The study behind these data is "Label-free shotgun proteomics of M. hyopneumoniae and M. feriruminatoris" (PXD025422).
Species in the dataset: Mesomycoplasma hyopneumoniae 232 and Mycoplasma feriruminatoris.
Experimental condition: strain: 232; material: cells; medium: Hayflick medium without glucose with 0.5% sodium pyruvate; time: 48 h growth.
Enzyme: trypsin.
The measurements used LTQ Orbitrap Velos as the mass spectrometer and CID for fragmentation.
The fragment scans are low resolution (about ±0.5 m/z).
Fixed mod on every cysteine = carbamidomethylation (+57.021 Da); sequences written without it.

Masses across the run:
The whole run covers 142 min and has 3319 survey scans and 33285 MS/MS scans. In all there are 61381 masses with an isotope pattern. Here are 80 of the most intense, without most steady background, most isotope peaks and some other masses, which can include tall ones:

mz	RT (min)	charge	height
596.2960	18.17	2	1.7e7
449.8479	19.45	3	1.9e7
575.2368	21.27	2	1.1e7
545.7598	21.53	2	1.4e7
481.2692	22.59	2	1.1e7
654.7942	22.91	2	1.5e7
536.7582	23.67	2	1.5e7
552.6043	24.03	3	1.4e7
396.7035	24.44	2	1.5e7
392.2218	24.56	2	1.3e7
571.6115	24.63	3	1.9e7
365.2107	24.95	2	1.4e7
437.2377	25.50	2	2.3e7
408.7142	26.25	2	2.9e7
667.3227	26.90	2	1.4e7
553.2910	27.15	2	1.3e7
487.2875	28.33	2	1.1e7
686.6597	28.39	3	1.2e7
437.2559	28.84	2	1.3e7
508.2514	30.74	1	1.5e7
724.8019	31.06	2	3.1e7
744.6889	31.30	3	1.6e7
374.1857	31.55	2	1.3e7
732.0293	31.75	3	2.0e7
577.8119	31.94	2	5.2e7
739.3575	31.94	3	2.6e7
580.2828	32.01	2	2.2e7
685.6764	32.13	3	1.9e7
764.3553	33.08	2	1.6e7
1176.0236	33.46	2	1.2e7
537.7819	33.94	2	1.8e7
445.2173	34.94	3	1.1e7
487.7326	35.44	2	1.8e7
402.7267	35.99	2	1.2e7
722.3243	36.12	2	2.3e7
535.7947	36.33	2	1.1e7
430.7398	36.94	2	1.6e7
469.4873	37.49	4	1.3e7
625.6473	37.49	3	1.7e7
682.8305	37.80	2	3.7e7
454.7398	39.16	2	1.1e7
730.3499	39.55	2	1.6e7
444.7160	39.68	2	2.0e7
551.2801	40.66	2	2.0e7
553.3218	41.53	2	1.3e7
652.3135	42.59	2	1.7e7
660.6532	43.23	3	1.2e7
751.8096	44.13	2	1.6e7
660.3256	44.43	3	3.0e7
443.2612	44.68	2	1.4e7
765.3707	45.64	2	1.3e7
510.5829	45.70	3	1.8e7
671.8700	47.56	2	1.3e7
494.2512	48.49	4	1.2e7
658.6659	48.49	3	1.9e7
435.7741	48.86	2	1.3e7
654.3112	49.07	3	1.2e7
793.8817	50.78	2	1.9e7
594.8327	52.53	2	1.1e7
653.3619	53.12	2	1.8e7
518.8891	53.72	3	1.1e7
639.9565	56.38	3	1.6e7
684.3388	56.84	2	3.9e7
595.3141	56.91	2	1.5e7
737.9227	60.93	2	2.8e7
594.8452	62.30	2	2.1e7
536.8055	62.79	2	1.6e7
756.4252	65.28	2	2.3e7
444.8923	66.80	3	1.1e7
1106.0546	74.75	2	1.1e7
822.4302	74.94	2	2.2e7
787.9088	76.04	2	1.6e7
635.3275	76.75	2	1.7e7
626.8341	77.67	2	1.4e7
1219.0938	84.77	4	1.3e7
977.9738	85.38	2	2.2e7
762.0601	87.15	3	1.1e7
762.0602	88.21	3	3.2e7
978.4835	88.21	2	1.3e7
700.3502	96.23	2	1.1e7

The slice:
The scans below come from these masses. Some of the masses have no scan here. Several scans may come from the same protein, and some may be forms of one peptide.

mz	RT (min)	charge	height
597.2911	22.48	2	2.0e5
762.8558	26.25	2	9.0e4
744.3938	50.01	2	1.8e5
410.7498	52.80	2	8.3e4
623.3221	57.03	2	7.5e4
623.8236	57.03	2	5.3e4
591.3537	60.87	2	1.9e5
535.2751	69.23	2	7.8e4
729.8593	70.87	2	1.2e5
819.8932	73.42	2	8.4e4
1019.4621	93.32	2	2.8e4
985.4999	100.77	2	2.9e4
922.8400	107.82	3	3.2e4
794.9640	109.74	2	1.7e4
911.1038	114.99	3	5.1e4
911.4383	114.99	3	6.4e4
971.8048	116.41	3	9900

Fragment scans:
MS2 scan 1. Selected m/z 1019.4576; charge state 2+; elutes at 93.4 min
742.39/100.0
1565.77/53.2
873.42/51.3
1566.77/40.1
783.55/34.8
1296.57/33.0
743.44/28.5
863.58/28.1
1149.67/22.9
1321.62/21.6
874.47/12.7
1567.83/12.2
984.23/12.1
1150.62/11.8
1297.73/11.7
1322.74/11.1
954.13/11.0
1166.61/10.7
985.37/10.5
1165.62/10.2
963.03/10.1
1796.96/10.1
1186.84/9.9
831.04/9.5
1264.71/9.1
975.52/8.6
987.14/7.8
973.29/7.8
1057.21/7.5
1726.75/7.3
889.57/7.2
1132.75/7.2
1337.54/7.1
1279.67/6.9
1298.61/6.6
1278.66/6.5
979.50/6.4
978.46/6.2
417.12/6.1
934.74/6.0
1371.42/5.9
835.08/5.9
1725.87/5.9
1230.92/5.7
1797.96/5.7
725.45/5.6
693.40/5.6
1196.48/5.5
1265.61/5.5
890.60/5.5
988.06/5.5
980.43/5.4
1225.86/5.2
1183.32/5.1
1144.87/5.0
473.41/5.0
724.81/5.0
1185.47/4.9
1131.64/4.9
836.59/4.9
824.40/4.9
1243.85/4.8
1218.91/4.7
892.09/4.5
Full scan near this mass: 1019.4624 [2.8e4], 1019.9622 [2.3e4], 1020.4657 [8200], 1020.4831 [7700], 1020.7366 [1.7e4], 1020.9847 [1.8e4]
Shortlist:
#1 LQACPFGDFEMPNLENR (prob. 0.99)
Explained peaks: 473.41: b4, 725.45: y6-NH3, 742.39: y6, 743.44: y6 isotope, 783.55: y13²⁺, 863.58: y14²⁺, 873.42: y7, 874.47: y7 isotope, 889.57: b8, 954.13: y16-H2O²⁺, 963.03: y16²⁺, 1131.64: y9-H2O, 1149.67: y9, 1150.62: y9 isotope, 1165.62: b10, 1264.71: y10, 1265.61: y10 isotope, 1278.66: b11-H2O, 1279.67: b11-NH3, 1296.57: b11, 1297.73: b11 isotope, 1321.62: y11, 1322.74: y11 isotope, 1565.77: y13, 1566.77: y13 isotope, 1725.87: y14, 1726.75: y14 isotope, 1796.96: y15, 1797.96: y15 isotope

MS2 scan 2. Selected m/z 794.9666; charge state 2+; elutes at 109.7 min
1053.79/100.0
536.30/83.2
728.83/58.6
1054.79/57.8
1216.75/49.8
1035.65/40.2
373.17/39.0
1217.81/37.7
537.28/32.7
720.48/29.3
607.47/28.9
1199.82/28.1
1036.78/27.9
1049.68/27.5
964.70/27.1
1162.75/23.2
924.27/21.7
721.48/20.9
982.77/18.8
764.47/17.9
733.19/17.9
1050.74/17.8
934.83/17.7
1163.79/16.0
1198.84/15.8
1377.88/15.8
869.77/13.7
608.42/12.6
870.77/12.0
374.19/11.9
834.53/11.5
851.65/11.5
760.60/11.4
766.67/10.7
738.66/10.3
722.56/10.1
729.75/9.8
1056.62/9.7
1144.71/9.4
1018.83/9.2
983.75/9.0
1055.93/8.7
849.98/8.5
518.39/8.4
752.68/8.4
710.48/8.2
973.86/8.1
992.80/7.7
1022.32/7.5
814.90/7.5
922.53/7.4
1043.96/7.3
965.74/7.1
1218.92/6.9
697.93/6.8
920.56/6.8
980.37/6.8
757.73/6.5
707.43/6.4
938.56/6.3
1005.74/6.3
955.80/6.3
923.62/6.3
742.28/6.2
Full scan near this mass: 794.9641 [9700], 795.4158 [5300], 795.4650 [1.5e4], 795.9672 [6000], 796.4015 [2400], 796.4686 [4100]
Shortlist:
#1 IVTILDTILAYPEK (prob. 0.99)
Explained peaks: 373.17: y3, 374.19: y3 isotope, 518.39: y4-H2O, 536.30: y4, 537.28: y4 isotope, 607.47: y5, 608.42: y5 isotope, 720.48: y6, 738.66: y13²⁺ or b7-H2O, 851.65: b8-H2O, 869.77: b8, 964.70: b9-H2O, 982.77: b9, 983.75: b9 isotope, 1049.68: y9, 1050.74: y9 isotope, 1053.79: b10, 1054.79: b10 isotope, 1144.71: y10-H2O, 1162.75: y10, 1163.79: y10 isotope, 1198.84: b11-H2O, 1216.75: b11, 1217.81: b11 isotope

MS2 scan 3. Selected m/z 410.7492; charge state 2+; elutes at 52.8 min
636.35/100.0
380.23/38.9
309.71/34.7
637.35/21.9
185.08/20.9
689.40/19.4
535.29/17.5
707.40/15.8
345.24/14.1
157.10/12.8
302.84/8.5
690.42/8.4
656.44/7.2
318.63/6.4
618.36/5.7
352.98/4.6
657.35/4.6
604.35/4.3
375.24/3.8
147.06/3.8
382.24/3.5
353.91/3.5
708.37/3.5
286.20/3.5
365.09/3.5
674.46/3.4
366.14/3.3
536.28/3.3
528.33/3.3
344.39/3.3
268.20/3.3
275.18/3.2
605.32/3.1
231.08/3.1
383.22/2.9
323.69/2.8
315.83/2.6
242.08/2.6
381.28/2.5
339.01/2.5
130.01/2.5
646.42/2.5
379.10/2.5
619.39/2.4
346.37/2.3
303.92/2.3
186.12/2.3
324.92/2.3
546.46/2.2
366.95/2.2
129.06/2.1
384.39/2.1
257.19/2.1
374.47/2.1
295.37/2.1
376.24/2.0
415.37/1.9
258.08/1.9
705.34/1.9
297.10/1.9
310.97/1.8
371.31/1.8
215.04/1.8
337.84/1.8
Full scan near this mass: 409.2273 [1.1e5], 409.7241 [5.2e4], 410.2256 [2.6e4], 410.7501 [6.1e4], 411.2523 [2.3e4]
Shortlist:
#1 LATFLQK (prob. 0.99)
Explained peaks: 129.06: y1-H2O, 147.06: y1, 157.10: a2, 185.08: b2, 257.19: y2-H2O, 275.18: y2, 286.20: b3, 309.71: y5-H2O²⁺, 345.24: y6-H2O²⁺, 528.33: b5-H2O, 535.29: y4, 536.28: y4 isotope, 618.36: y5-H2O, 636.35: y5, 637.35: y5 isotope, 656.44: b6-H2O, 674.46: b6, 689.40: y6-H2O, 690.42: y6-H2O isotope, 707.40: y6, 708.37: y6 isotope

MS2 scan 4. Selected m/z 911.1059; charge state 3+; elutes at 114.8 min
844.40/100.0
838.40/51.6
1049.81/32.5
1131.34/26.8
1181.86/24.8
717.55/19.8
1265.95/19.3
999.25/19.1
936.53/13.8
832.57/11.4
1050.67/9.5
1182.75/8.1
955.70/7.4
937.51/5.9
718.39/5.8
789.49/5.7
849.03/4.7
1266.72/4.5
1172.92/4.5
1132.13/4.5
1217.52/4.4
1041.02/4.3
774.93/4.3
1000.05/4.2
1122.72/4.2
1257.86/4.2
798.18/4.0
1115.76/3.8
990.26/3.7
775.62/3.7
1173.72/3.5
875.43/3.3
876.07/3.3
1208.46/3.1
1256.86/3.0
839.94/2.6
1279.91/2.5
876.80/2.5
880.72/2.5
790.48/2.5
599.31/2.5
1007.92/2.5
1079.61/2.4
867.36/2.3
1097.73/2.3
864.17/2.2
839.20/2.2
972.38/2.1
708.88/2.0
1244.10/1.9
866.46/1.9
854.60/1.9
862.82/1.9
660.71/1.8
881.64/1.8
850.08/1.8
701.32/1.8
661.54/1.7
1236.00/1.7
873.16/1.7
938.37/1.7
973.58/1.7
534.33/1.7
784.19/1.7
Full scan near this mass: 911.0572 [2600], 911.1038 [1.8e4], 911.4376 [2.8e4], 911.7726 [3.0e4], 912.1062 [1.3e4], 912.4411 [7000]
Shortlist:
#1 SNPATYTSVFDDIREVFANTEQAR (prob. 0.99)
Explained peaks: 717.55: y12²⁺, 774.93: y13²⁺, 789.49: y7, 790.48: y7 isotope, 832.57: y14²⁺, 838.40: y22-H2O³⁺, 844.40: y22³⁺, 849.03: b15²⁺, 936.53: y8, 937.51: y8 isotope, 955.70: y16²⁺, 999.25: y17²⁺, 1049.81: y18²⁺, 1131.34: y19²⁺, 1181.86: y20²⁺, 1265.95: y22²⁺

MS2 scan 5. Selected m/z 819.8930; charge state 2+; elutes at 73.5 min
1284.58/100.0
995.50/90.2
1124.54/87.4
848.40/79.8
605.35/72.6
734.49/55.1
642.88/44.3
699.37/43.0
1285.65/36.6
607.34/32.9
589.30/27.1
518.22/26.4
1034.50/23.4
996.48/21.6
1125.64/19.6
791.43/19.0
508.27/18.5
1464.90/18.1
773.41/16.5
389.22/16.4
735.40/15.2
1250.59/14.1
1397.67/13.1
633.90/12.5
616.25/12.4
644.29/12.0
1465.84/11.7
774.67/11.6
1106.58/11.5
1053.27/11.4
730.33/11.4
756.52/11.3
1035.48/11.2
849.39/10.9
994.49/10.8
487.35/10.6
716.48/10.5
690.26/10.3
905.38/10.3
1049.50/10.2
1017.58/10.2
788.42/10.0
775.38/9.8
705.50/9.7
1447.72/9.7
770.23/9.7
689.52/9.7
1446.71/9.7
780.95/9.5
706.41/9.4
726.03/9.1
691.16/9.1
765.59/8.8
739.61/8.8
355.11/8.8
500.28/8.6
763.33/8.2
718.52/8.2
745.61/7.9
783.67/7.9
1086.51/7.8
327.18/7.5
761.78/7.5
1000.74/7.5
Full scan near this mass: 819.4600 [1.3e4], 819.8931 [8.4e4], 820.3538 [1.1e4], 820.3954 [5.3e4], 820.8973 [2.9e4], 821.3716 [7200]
Shortlist:
#1 GIALCEFNESETIR (prob. 0.99)
Explained peaks: 327.18: a4, 389.22: y3, 487.35: a5, 500.28: y4-H2O, 518.22: y4, 605.35: y5, 616.25: a6, 642.88: y10²⁺, 644.29: b6, 699.37: y11²⁺, 716.48: y6-H2O, 734.49: y6, 735.40: y6 isotope, 773.41: b7-H2O, 791.43: b7, 848.40: y7, 849.39: y7 isotope, 905.38: b8, 995.50: y8, 996.48: y8 isotope, 1034.50: b9, 1035.48: b9 isotope, 1106.58: y9-H2O, 1124.54: y9, 1125.64: y9 isotope, 1250.59: b11, 1284.58: y10, 1285.65: y10 isotope, 1397.67: y11, 1446.71: b13-H2O, 1447.72: b13-NH3

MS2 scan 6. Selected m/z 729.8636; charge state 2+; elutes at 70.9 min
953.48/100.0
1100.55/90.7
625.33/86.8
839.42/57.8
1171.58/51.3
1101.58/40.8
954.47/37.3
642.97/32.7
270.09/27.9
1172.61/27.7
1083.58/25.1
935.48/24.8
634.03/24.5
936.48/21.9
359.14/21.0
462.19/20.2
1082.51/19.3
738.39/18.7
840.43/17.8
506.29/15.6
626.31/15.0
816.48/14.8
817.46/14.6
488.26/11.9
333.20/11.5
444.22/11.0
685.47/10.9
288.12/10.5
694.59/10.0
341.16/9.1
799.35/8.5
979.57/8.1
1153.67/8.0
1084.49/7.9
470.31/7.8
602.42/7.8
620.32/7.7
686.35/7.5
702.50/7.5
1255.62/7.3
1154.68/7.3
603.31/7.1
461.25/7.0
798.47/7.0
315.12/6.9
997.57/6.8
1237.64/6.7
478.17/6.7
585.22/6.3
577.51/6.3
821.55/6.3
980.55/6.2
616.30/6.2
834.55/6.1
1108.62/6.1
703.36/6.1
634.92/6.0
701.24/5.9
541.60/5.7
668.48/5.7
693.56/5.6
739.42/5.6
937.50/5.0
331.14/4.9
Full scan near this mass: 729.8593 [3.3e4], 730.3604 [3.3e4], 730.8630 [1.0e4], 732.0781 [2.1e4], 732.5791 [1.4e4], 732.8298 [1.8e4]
Shortlist:
#1 SSLAFNTIYEEGK (prob. 0.90)
Explained peaks: 270.09: b3-H2O, 288.12: b3, 315.12: y3-H2O, 331.14: a4, 333.20: y3, 341.16: b4-H2O, 359.14: b4, 444.22: y4-H2O, 462.19: y4, 488.26: b5-H2O, 506.29: b5, 602.42: b6-H2O, 620.32: b6, 625.33: y5, 626.31: y5 isotope, 634.03: y11-H2O²⁺, 642.97: y11²⁺, 738.39: y6, 739.42: y6 isotope, 816.48: b8-H2O, 821.55: y7-H2O, 834.55: b8, 839.42: y7, 840.43: y7 isotope, 935.48: y8-H2O, 953.48: y8, 954.47: y8 isotope, 979.57: b9-H2O, 997.57: b9, 1082.51: y9-H2O, 1083.58: y9-NH3, 1084.49: y9-NH3 isotope, 1100.55: y9, 1101.58: y9 isotope, 1108.62: b10-H2O, 1171.58: y10, 1172.61: y10 isotope, 1237.64: b11-H2O, 1255.62: b11

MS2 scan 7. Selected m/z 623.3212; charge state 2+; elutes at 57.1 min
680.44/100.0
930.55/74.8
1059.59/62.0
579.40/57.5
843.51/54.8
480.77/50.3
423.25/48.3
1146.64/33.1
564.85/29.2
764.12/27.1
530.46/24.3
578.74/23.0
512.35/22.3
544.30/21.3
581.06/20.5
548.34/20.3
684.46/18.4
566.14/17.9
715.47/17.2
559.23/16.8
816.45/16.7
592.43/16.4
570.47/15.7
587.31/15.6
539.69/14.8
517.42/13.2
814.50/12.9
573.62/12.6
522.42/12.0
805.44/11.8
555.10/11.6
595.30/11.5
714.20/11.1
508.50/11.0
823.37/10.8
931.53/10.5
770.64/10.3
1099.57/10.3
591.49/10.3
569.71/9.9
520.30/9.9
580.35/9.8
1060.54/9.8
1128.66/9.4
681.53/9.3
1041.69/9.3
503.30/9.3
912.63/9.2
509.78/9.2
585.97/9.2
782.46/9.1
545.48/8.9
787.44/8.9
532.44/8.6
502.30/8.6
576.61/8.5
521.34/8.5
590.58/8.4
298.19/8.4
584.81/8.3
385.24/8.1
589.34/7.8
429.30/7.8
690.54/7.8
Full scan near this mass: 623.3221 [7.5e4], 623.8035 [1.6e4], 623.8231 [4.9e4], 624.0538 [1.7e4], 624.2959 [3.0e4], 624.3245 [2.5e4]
Shortlist:
#1 VSESYTGVYLK (prob. 0.99)
Explained peaks: 298.19: b3-H2O, 385.24: b4-H2O, 423.25: y3, 522.42: y4, 530.46: y9²⁺, 548.34: b5-H2O, 579.40: y5, 580.35: y5 isotope, 680.44: y6, 681.53: y6 isotope, 805.44: b8-H2O, 823.37: b8, 843.51: y7, 930.55: y8, 931.53: y8 isotope, 1059.59: y9, 1060.54: y9 isotope, 1099.57: b10, 1146.64: y10

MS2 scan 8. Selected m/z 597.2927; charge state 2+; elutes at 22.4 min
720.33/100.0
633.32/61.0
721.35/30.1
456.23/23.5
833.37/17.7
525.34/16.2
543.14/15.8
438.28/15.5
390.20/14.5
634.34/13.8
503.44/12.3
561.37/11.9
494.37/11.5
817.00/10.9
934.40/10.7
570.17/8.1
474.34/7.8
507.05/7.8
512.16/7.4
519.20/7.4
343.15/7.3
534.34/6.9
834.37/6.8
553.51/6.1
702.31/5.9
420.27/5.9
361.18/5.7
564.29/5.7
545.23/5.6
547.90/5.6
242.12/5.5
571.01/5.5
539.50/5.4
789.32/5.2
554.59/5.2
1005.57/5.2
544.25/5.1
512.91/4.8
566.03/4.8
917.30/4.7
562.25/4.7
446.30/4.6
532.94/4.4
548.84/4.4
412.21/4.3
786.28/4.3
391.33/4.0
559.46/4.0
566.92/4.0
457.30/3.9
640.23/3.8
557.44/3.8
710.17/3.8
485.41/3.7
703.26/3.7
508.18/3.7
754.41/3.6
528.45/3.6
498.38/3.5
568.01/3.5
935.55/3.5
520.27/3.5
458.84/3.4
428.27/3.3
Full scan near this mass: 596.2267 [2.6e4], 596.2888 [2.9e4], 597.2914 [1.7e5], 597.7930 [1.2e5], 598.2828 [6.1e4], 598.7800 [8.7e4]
Shortlist:
#1 STATLSGGESQR (prob. 0.99)
Explained peaks: 242.12: b3-H2O, 343.15: b4-H2O, 361.18: b4, 390.20: y3, 391.33: y3 isotope, 446.30: a5, 456.23: b5-H2O, 457.30: b5-H2O isotope, 474.34: b5, 494.37: y10-H2O²⁺, 503.44: y10²⁺, 519.20: y4, 520.27: y4 isotope, 543.14: b6-H2O, 544.25: b6-H2O isotope, 561.37: b6, 562.25: b6 isotope, 633.32: y6, 634.34: y6 isotope, 702.31: y7-H2O, 720.33: y7, 721.35: y7 isotope, 786.28: b9-H2O, 833.37: y8, 834.37: y8 isotope, 934.40: y9, 935.55: y9 isotope, 1005.57: y10

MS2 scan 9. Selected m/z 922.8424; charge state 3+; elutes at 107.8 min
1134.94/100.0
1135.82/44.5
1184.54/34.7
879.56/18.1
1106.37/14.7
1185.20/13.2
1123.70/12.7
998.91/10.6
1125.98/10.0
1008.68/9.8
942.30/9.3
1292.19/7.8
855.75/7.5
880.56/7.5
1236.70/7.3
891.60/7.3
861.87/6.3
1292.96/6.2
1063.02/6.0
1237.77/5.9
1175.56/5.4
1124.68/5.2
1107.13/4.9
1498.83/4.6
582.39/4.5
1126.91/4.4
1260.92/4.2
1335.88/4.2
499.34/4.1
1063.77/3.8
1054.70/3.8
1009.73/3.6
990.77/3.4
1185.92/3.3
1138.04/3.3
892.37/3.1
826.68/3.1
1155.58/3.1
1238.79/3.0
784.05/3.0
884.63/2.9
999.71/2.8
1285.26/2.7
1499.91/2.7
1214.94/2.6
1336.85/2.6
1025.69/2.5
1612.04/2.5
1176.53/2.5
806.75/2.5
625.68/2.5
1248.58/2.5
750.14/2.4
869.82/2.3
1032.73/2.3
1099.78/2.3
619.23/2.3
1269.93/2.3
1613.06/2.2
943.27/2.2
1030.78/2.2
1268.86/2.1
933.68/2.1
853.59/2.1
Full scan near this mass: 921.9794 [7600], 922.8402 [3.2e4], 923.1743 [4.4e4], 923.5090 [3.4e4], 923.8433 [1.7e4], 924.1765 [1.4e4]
Shortlist:
#1 LASQVGSQLTGILYVLDEPSIGLHQK (prob. 0.99)
Explained peaks: 499.34: b5, 582.39: y5, 750.14: y13²⁺, 879.56: y8, 880.56: y8 isotope, 884.63: b9, 891.60: y16²⁺, 942.30: y17²⁺, 998.91: y18²⁺, 1008.68: y9, 1009.73: y9 isotope, 1106.37: y20²⁺, 1123.70: y10, 1124.68: y10 isotope, 1125.98: y21-H2O²⁺ or y21-NH3²⁺, 1134.94: y21²⁺, 1184.54: y22²⁺, 1236.70: y11, 1268.86: b13, 1335.88: y12, 1336.85: y12 isotope, 1498.83: y13, 1499.91: y13 isotope, 1612.04: y14, 1613.06: y14 isotope

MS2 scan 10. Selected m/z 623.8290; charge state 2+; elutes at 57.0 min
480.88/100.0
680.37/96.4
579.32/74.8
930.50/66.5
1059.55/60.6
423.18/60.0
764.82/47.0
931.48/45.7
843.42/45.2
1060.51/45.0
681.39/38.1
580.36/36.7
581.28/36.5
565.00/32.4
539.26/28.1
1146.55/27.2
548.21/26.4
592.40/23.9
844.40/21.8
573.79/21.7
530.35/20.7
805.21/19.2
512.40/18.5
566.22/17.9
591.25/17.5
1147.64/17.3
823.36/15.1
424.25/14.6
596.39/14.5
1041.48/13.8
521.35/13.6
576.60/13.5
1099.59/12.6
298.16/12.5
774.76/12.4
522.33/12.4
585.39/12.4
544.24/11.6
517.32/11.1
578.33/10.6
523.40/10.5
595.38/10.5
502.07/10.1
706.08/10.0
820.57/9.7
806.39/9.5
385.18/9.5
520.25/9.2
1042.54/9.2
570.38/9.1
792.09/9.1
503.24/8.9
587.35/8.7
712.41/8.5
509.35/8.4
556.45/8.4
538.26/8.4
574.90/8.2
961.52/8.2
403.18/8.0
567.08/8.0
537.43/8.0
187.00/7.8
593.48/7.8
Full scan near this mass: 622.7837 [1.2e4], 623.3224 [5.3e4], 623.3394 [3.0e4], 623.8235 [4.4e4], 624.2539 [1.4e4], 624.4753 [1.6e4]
Shortlist:
#1 VSESYTGVYLK via the M+1 peak (prob. 0.90)
Explained peaks: 187.00: b2, 298.16: b3-H2O, 385.18: b4-H2O, 403.18: b4, 423.18: y3, 424.25: y3 isotope, 522.33: y4, 530.35: y9²⁺, 538.26: a5, 548.21: b5-H2O, 573.79: y10²⁺, 579.32: y5, 580.36: y5 isotope, 680.37: y6, 681.39: y6 isotope, 823.36: b8, 843.42: y7, 844.40: y7 isotope, 930.50: y8, 931.48: y8 isotope, 1041.48: y9-H2O, 1042.54: y9-H2O isotope, 1059.55: y9, 1060.51: y9 isotope, 1099.59: b10, 1146.55: y10, 1147.64: y10 isotope

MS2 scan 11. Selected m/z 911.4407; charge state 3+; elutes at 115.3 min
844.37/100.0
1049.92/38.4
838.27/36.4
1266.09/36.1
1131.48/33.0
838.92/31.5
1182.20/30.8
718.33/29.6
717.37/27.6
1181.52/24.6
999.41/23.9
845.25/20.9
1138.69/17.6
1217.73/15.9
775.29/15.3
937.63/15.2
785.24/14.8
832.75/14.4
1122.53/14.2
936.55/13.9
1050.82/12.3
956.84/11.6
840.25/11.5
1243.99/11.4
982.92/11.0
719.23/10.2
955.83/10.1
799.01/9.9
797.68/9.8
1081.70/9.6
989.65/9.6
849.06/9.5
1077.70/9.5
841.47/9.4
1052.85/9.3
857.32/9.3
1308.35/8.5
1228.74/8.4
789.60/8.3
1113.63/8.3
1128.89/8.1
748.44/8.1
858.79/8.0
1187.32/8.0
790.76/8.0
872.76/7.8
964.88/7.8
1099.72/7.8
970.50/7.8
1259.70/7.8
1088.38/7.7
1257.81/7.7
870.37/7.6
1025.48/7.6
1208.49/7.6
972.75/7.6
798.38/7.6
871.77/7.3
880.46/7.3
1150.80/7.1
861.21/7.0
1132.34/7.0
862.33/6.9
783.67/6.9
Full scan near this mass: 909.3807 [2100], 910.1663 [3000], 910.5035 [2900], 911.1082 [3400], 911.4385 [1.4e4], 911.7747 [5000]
Compared with scan 4, the neutral mass is about 1.00 Da heavier. Recurring here: that scan's y14²⁺, y16²⁺, y17²⁺, y18²⁺, y19²⁺, y20²⁺, y22²⁺ and y22³⁺.
Shortlist:
#1 SNPATYTSVFDDIREVFAN[Deamidated]TEQAR (prob. 0.65)
#2 SNPATYTSVFDDIREVFANTEQ[Deamidated]AR (prob. 0.15)
#3 SNPATYTSVFDDIREVFANTEQAR via the M+1 peak (prob. 0.05)
Deamidation and a 13C precursor both add about 1 Da.
Explained peaks, taking the likeliest candidate: 717.37: b7-H2O, 718.33: b7-NH3 or y12²⁺, 775.29: y13²⁺ or b14-H2O²⁺, 832.75: y14²⁺, 844.37: y22³⁺, 849.06: b15²⁺, 937.63: y8, 955.83: y16²⁺, 999.41: y17²⁺, 1049.92: y18²⁺, 1131.48: y19²⁺, 1182.20: y20²⁺, 1217.73: y21²⁺, 1243.99: b22²⁺, 1266.09: y22²⁺

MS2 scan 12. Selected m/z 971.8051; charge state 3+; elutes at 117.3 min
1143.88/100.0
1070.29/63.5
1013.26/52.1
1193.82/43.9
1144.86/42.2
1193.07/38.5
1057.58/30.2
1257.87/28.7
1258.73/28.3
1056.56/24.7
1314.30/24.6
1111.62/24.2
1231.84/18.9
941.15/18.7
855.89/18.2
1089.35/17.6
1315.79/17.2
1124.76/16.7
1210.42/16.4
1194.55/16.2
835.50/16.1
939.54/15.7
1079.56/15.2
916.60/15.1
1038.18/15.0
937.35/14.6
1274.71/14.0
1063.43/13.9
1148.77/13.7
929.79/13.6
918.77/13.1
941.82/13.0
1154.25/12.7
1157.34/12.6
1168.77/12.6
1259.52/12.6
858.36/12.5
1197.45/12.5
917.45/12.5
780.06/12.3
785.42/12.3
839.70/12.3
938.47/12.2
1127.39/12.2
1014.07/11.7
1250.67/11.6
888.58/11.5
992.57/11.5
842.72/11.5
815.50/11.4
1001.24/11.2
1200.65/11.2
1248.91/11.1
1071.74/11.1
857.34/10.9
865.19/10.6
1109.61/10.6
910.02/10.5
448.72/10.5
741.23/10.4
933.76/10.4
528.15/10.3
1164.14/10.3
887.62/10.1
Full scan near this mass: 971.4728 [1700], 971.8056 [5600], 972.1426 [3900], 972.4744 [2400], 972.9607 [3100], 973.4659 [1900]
Shortlist: not identified

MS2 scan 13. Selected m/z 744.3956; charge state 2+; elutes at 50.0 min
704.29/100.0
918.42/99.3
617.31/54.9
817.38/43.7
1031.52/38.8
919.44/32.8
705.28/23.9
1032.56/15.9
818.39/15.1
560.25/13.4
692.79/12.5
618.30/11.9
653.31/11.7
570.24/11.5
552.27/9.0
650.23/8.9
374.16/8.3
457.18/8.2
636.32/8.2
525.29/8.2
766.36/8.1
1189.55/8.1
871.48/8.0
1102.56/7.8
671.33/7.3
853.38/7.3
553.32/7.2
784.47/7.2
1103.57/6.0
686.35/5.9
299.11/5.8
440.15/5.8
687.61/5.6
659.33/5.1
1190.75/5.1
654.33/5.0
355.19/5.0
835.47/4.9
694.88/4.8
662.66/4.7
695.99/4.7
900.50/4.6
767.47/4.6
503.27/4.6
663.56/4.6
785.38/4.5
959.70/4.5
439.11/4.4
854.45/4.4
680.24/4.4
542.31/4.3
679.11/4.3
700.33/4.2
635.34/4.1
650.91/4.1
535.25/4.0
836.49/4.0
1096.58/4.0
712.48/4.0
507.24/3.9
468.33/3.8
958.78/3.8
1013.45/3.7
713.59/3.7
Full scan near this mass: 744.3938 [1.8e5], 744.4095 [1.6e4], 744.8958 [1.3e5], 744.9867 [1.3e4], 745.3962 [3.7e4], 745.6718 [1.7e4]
Shortlist:
#1 LGQSAITLSGGEAQR (prob. 0.99)
Explained peaks: 299.11: b3, 374.16: y3, 439.11: b5-H2O, 440.15: b5-NH3, 457.18: b5, 503.27: y4, 552.27: b6-H2O, 560.25: y5, 570.24: b6, 617.31: y6, 618.30: y6 isotope, 653.31: b7-H2O, 659.33: y13²⁺, 671.33: b7, 686.35: y7-H2O, 704.29: y7, 705.28: y7 isotope, 766.36: b8-H2O, 784.47: b8, 785.38: b8 isotope, 817.38: y8, 818.39: y8 isotope, 853.38: b9-H2O, 871.48: b9, 918.42: y9, 919.44: y9 isotope, 1013.45: y10-H2O, 1031.52: y10, 1032.56: y10 isotope, 1096.58: b12-H2O, 1102.56: y11, 1103.57: y11 isotope, 1189.55: y12, 1190.75: y12 isotope

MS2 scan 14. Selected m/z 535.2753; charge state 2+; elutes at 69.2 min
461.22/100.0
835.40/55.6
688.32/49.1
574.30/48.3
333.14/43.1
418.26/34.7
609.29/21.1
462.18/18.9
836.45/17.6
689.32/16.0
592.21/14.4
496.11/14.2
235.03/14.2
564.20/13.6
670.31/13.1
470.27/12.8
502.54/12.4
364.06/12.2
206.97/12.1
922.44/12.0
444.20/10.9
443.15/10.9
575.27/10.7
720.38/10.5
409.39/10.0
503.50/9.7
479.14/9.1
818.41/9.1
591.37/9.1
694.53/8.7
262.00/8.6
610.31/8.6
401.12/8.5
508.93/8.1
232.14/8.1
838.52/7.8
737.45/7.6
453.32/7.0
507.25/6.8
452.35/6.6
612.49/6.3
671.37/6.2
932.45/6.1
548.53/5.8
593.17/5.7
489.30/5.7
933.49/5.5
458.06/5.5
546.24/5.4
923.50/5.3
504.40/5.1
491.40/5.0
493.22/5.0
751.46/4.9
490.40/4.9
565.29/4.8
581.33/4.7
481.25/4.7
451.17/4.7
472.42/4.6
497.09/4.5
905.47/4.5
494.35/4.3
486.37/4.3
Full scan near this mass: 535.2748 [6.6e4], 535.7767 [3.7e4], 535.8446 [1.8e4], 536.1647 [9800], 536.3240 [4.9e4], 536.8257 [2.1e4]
Shortlist:
#1 FSFNLQTGR (prob. 0.99)
Explained peaks: 232.14: y2, 235.03: b2, 333.14: y3, 364.06: b3-H2O, 418.26: y7²⁺, 443.15: y4-H2O, 444.20: y4-NH3, 461.22: y4, 462.18: y4 isotope, 479.14: b4-NH3, 496.11: b4, 497.09: b4 isotope, 574.30: y5, 575.27: y5 isotope, 581.33: a5, 592.21: b5-NH3, 593.17: b5-NH3 isotope, 609.29: b5, 610.31: b5 isotope, 670.31: y6-H2O, 688.32: y6, 689.32: y6 isotope, 720.38: b6-NH3, 737.45: b6, 818.41: y7-NH3, 835.40: y7, 836.45: y7 isotope, 905.47: y8-NH3, 922.44: y8, 923.50: y8 isotope

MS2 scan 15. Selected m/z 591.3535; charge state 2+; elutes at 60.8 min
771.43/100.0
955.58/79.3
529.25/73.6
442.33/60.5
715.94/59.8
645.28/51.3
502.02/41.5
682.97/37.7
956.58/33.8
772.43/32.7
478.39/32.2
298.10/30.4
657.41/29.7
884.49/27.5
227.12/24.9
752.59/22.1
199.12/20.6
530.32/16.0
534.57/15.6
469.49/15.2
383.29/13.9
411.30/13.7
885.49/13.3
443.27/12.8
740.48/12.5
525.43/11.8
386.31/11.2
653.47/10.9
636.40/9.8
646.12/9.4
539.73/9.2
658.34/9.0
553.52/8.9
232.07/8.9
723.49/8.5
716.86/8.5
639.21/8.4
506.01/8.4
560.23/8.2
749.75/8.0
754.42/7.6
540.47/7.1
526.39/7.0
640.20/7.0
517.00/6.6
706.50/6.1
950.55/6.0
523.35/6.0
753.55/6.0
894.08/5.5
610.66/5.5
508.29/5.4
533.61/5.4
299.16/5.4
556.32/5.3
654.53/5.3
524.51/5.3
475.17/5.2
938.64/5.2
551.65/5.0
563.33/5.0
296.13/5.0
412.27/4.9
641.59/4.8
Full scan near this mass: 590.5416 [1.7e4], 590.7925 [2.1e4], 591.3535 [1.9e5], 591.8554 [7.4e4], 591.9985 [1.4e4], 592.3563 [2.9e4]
Shortlist:
#1 LIAINQSPIGR (prob. 0.99)
Explained peaks: 199.12: a2, 227.12: b2, 232.07: y2, 298.10: b3, 383.29: a4, 386.31: y7²⁺, 411.30: b4, 412.27: b4 isotope, 442.33: y4, 443.27: y4 isotope, 478.39: y9²⁺, 508.29: b5-NH3, 525.43: b5, 529.25: y5, 530.32: y5 isotope, 636.40: b6-NH3, 653.47: b6, 654.53: b6 isotope, 657.41: y6, 658.34: y6 isotope, 723.49: b7-NH3, 740.48: b7, 754.42: y7-NH3, 771.43: y7, 772.43: y7 isotope, 884.49: y8, 885.49: y8 isotope, 950.55: b9, 955.58: y9, 956.58: y9 isotope

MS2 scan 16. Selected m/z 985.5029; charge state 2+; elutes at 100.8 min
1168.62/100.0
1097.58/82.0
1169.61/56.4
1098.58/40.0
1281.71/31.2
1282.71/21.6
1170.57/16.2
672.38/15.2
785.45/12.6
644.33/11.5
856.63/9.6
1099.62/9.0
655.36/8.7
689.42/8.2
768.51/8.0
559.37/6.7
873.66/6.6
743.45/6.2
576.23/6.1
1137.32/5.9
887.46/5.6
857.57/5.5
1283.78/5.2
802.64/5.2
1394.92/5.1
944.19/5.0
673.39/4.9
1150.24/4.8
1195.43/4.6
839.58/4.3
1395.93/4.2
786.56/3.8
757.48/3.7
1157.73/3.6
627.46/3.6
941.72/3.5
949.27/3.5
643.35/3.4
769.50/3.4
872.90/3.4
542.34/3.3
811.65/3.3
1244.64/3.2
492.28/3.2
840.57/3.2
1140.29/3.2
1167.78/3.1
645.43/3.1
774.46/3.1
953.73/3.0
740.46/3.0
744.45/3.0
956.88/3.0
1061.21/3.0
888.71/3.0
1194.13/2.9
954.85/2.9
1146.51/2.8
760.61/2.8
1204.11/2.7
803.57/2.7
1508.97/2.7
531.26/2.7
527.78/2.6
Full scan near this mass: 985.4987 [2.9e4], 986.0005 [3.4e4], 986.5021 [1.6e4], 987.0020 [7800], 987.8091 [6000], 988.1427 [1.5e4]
Shortlist:
#1 IAYNNLIAPIDESDFFK (prob. 0.99)
Explained peaks: 559.37: b5-NH3, 643.35: y5, 672.38: b6-NH3, 673.39: b6-NH3 isotope, 689.42: b6, 774.46: a7, 785.45: b7-NH3, 786.56: b7-NH3 isotope, 802.64: b7, 803.57: b7 isotope, 856.63: b8-NH3, 857.57: b8-NH3 isotope, 873.66: b8, 887.46: y7, 1097.58: y9, 1098.58: y9 isotope, 1168.62: y10, 1169.61: y10 isotope, 1281.71: y11, 1282.71: y11 isotope, 1394.92: y12, 1395.93: y12 isotope, 1508.97: y13

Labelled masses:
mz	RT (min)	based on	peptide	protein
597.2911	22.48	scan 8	STATLSGGESQR	uvrA
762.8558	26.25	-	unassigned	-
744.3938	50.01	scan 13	LGQSAITLSGGEAQR	uvrA
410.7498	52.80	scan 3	LATFLQK	uvrA
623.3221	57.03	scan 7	VSESYTGVYLK	uvrA
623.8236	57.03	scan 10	VSESYTGVYLK via the M+1 peak	uvrA
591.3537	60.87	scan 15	LIAINQSPIGR	uvrA
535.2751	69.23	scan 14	FSFNLQTGR	uvrA
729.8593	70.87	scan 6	SSLAFNTIYEEGK	uvrA
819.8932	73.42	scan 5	GIALCEFNESETIR	uvrA
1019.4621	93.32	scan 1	LQACPFGDFEMPNLENR	uvrA
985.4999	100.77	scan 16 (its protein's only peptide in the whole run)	IAYNNLIAPIDESDFFK	ATP-binding cassette domain-containing protein (A0ABD4SWD7) (rests on one peptide)
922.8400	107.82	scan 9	LASQVGSQLTGILYVLDEPSIGLHQK	uvrA
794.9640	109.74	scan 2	IVTILDTILAYPEK	uvrA
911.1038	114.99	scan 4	SNPATYTSVFDDIREVFANTEQAR	uvrA
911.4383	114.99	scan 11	SNPATYTSVFDDIREVFAN[Deamidated]TEQAR (uncertain)	uvrA
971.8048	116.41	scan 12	unassigned	-

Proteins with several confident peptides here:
- Scans 1, 2, 3, 4, 5, 6, 7, 8, 9, 10, 11, 13, 14 and 15: 12 peptides of UvrABC system protein A (uvrA, Q601B4, Mesomycoplasma hyopneumoniae). These scans cover residues 45-57, 139-152, 237-250, 254-270, 489-500, 503-528, 689-699, 703-726, 735-743, 827-841, 844-850 and 931-941 of its 947 residues.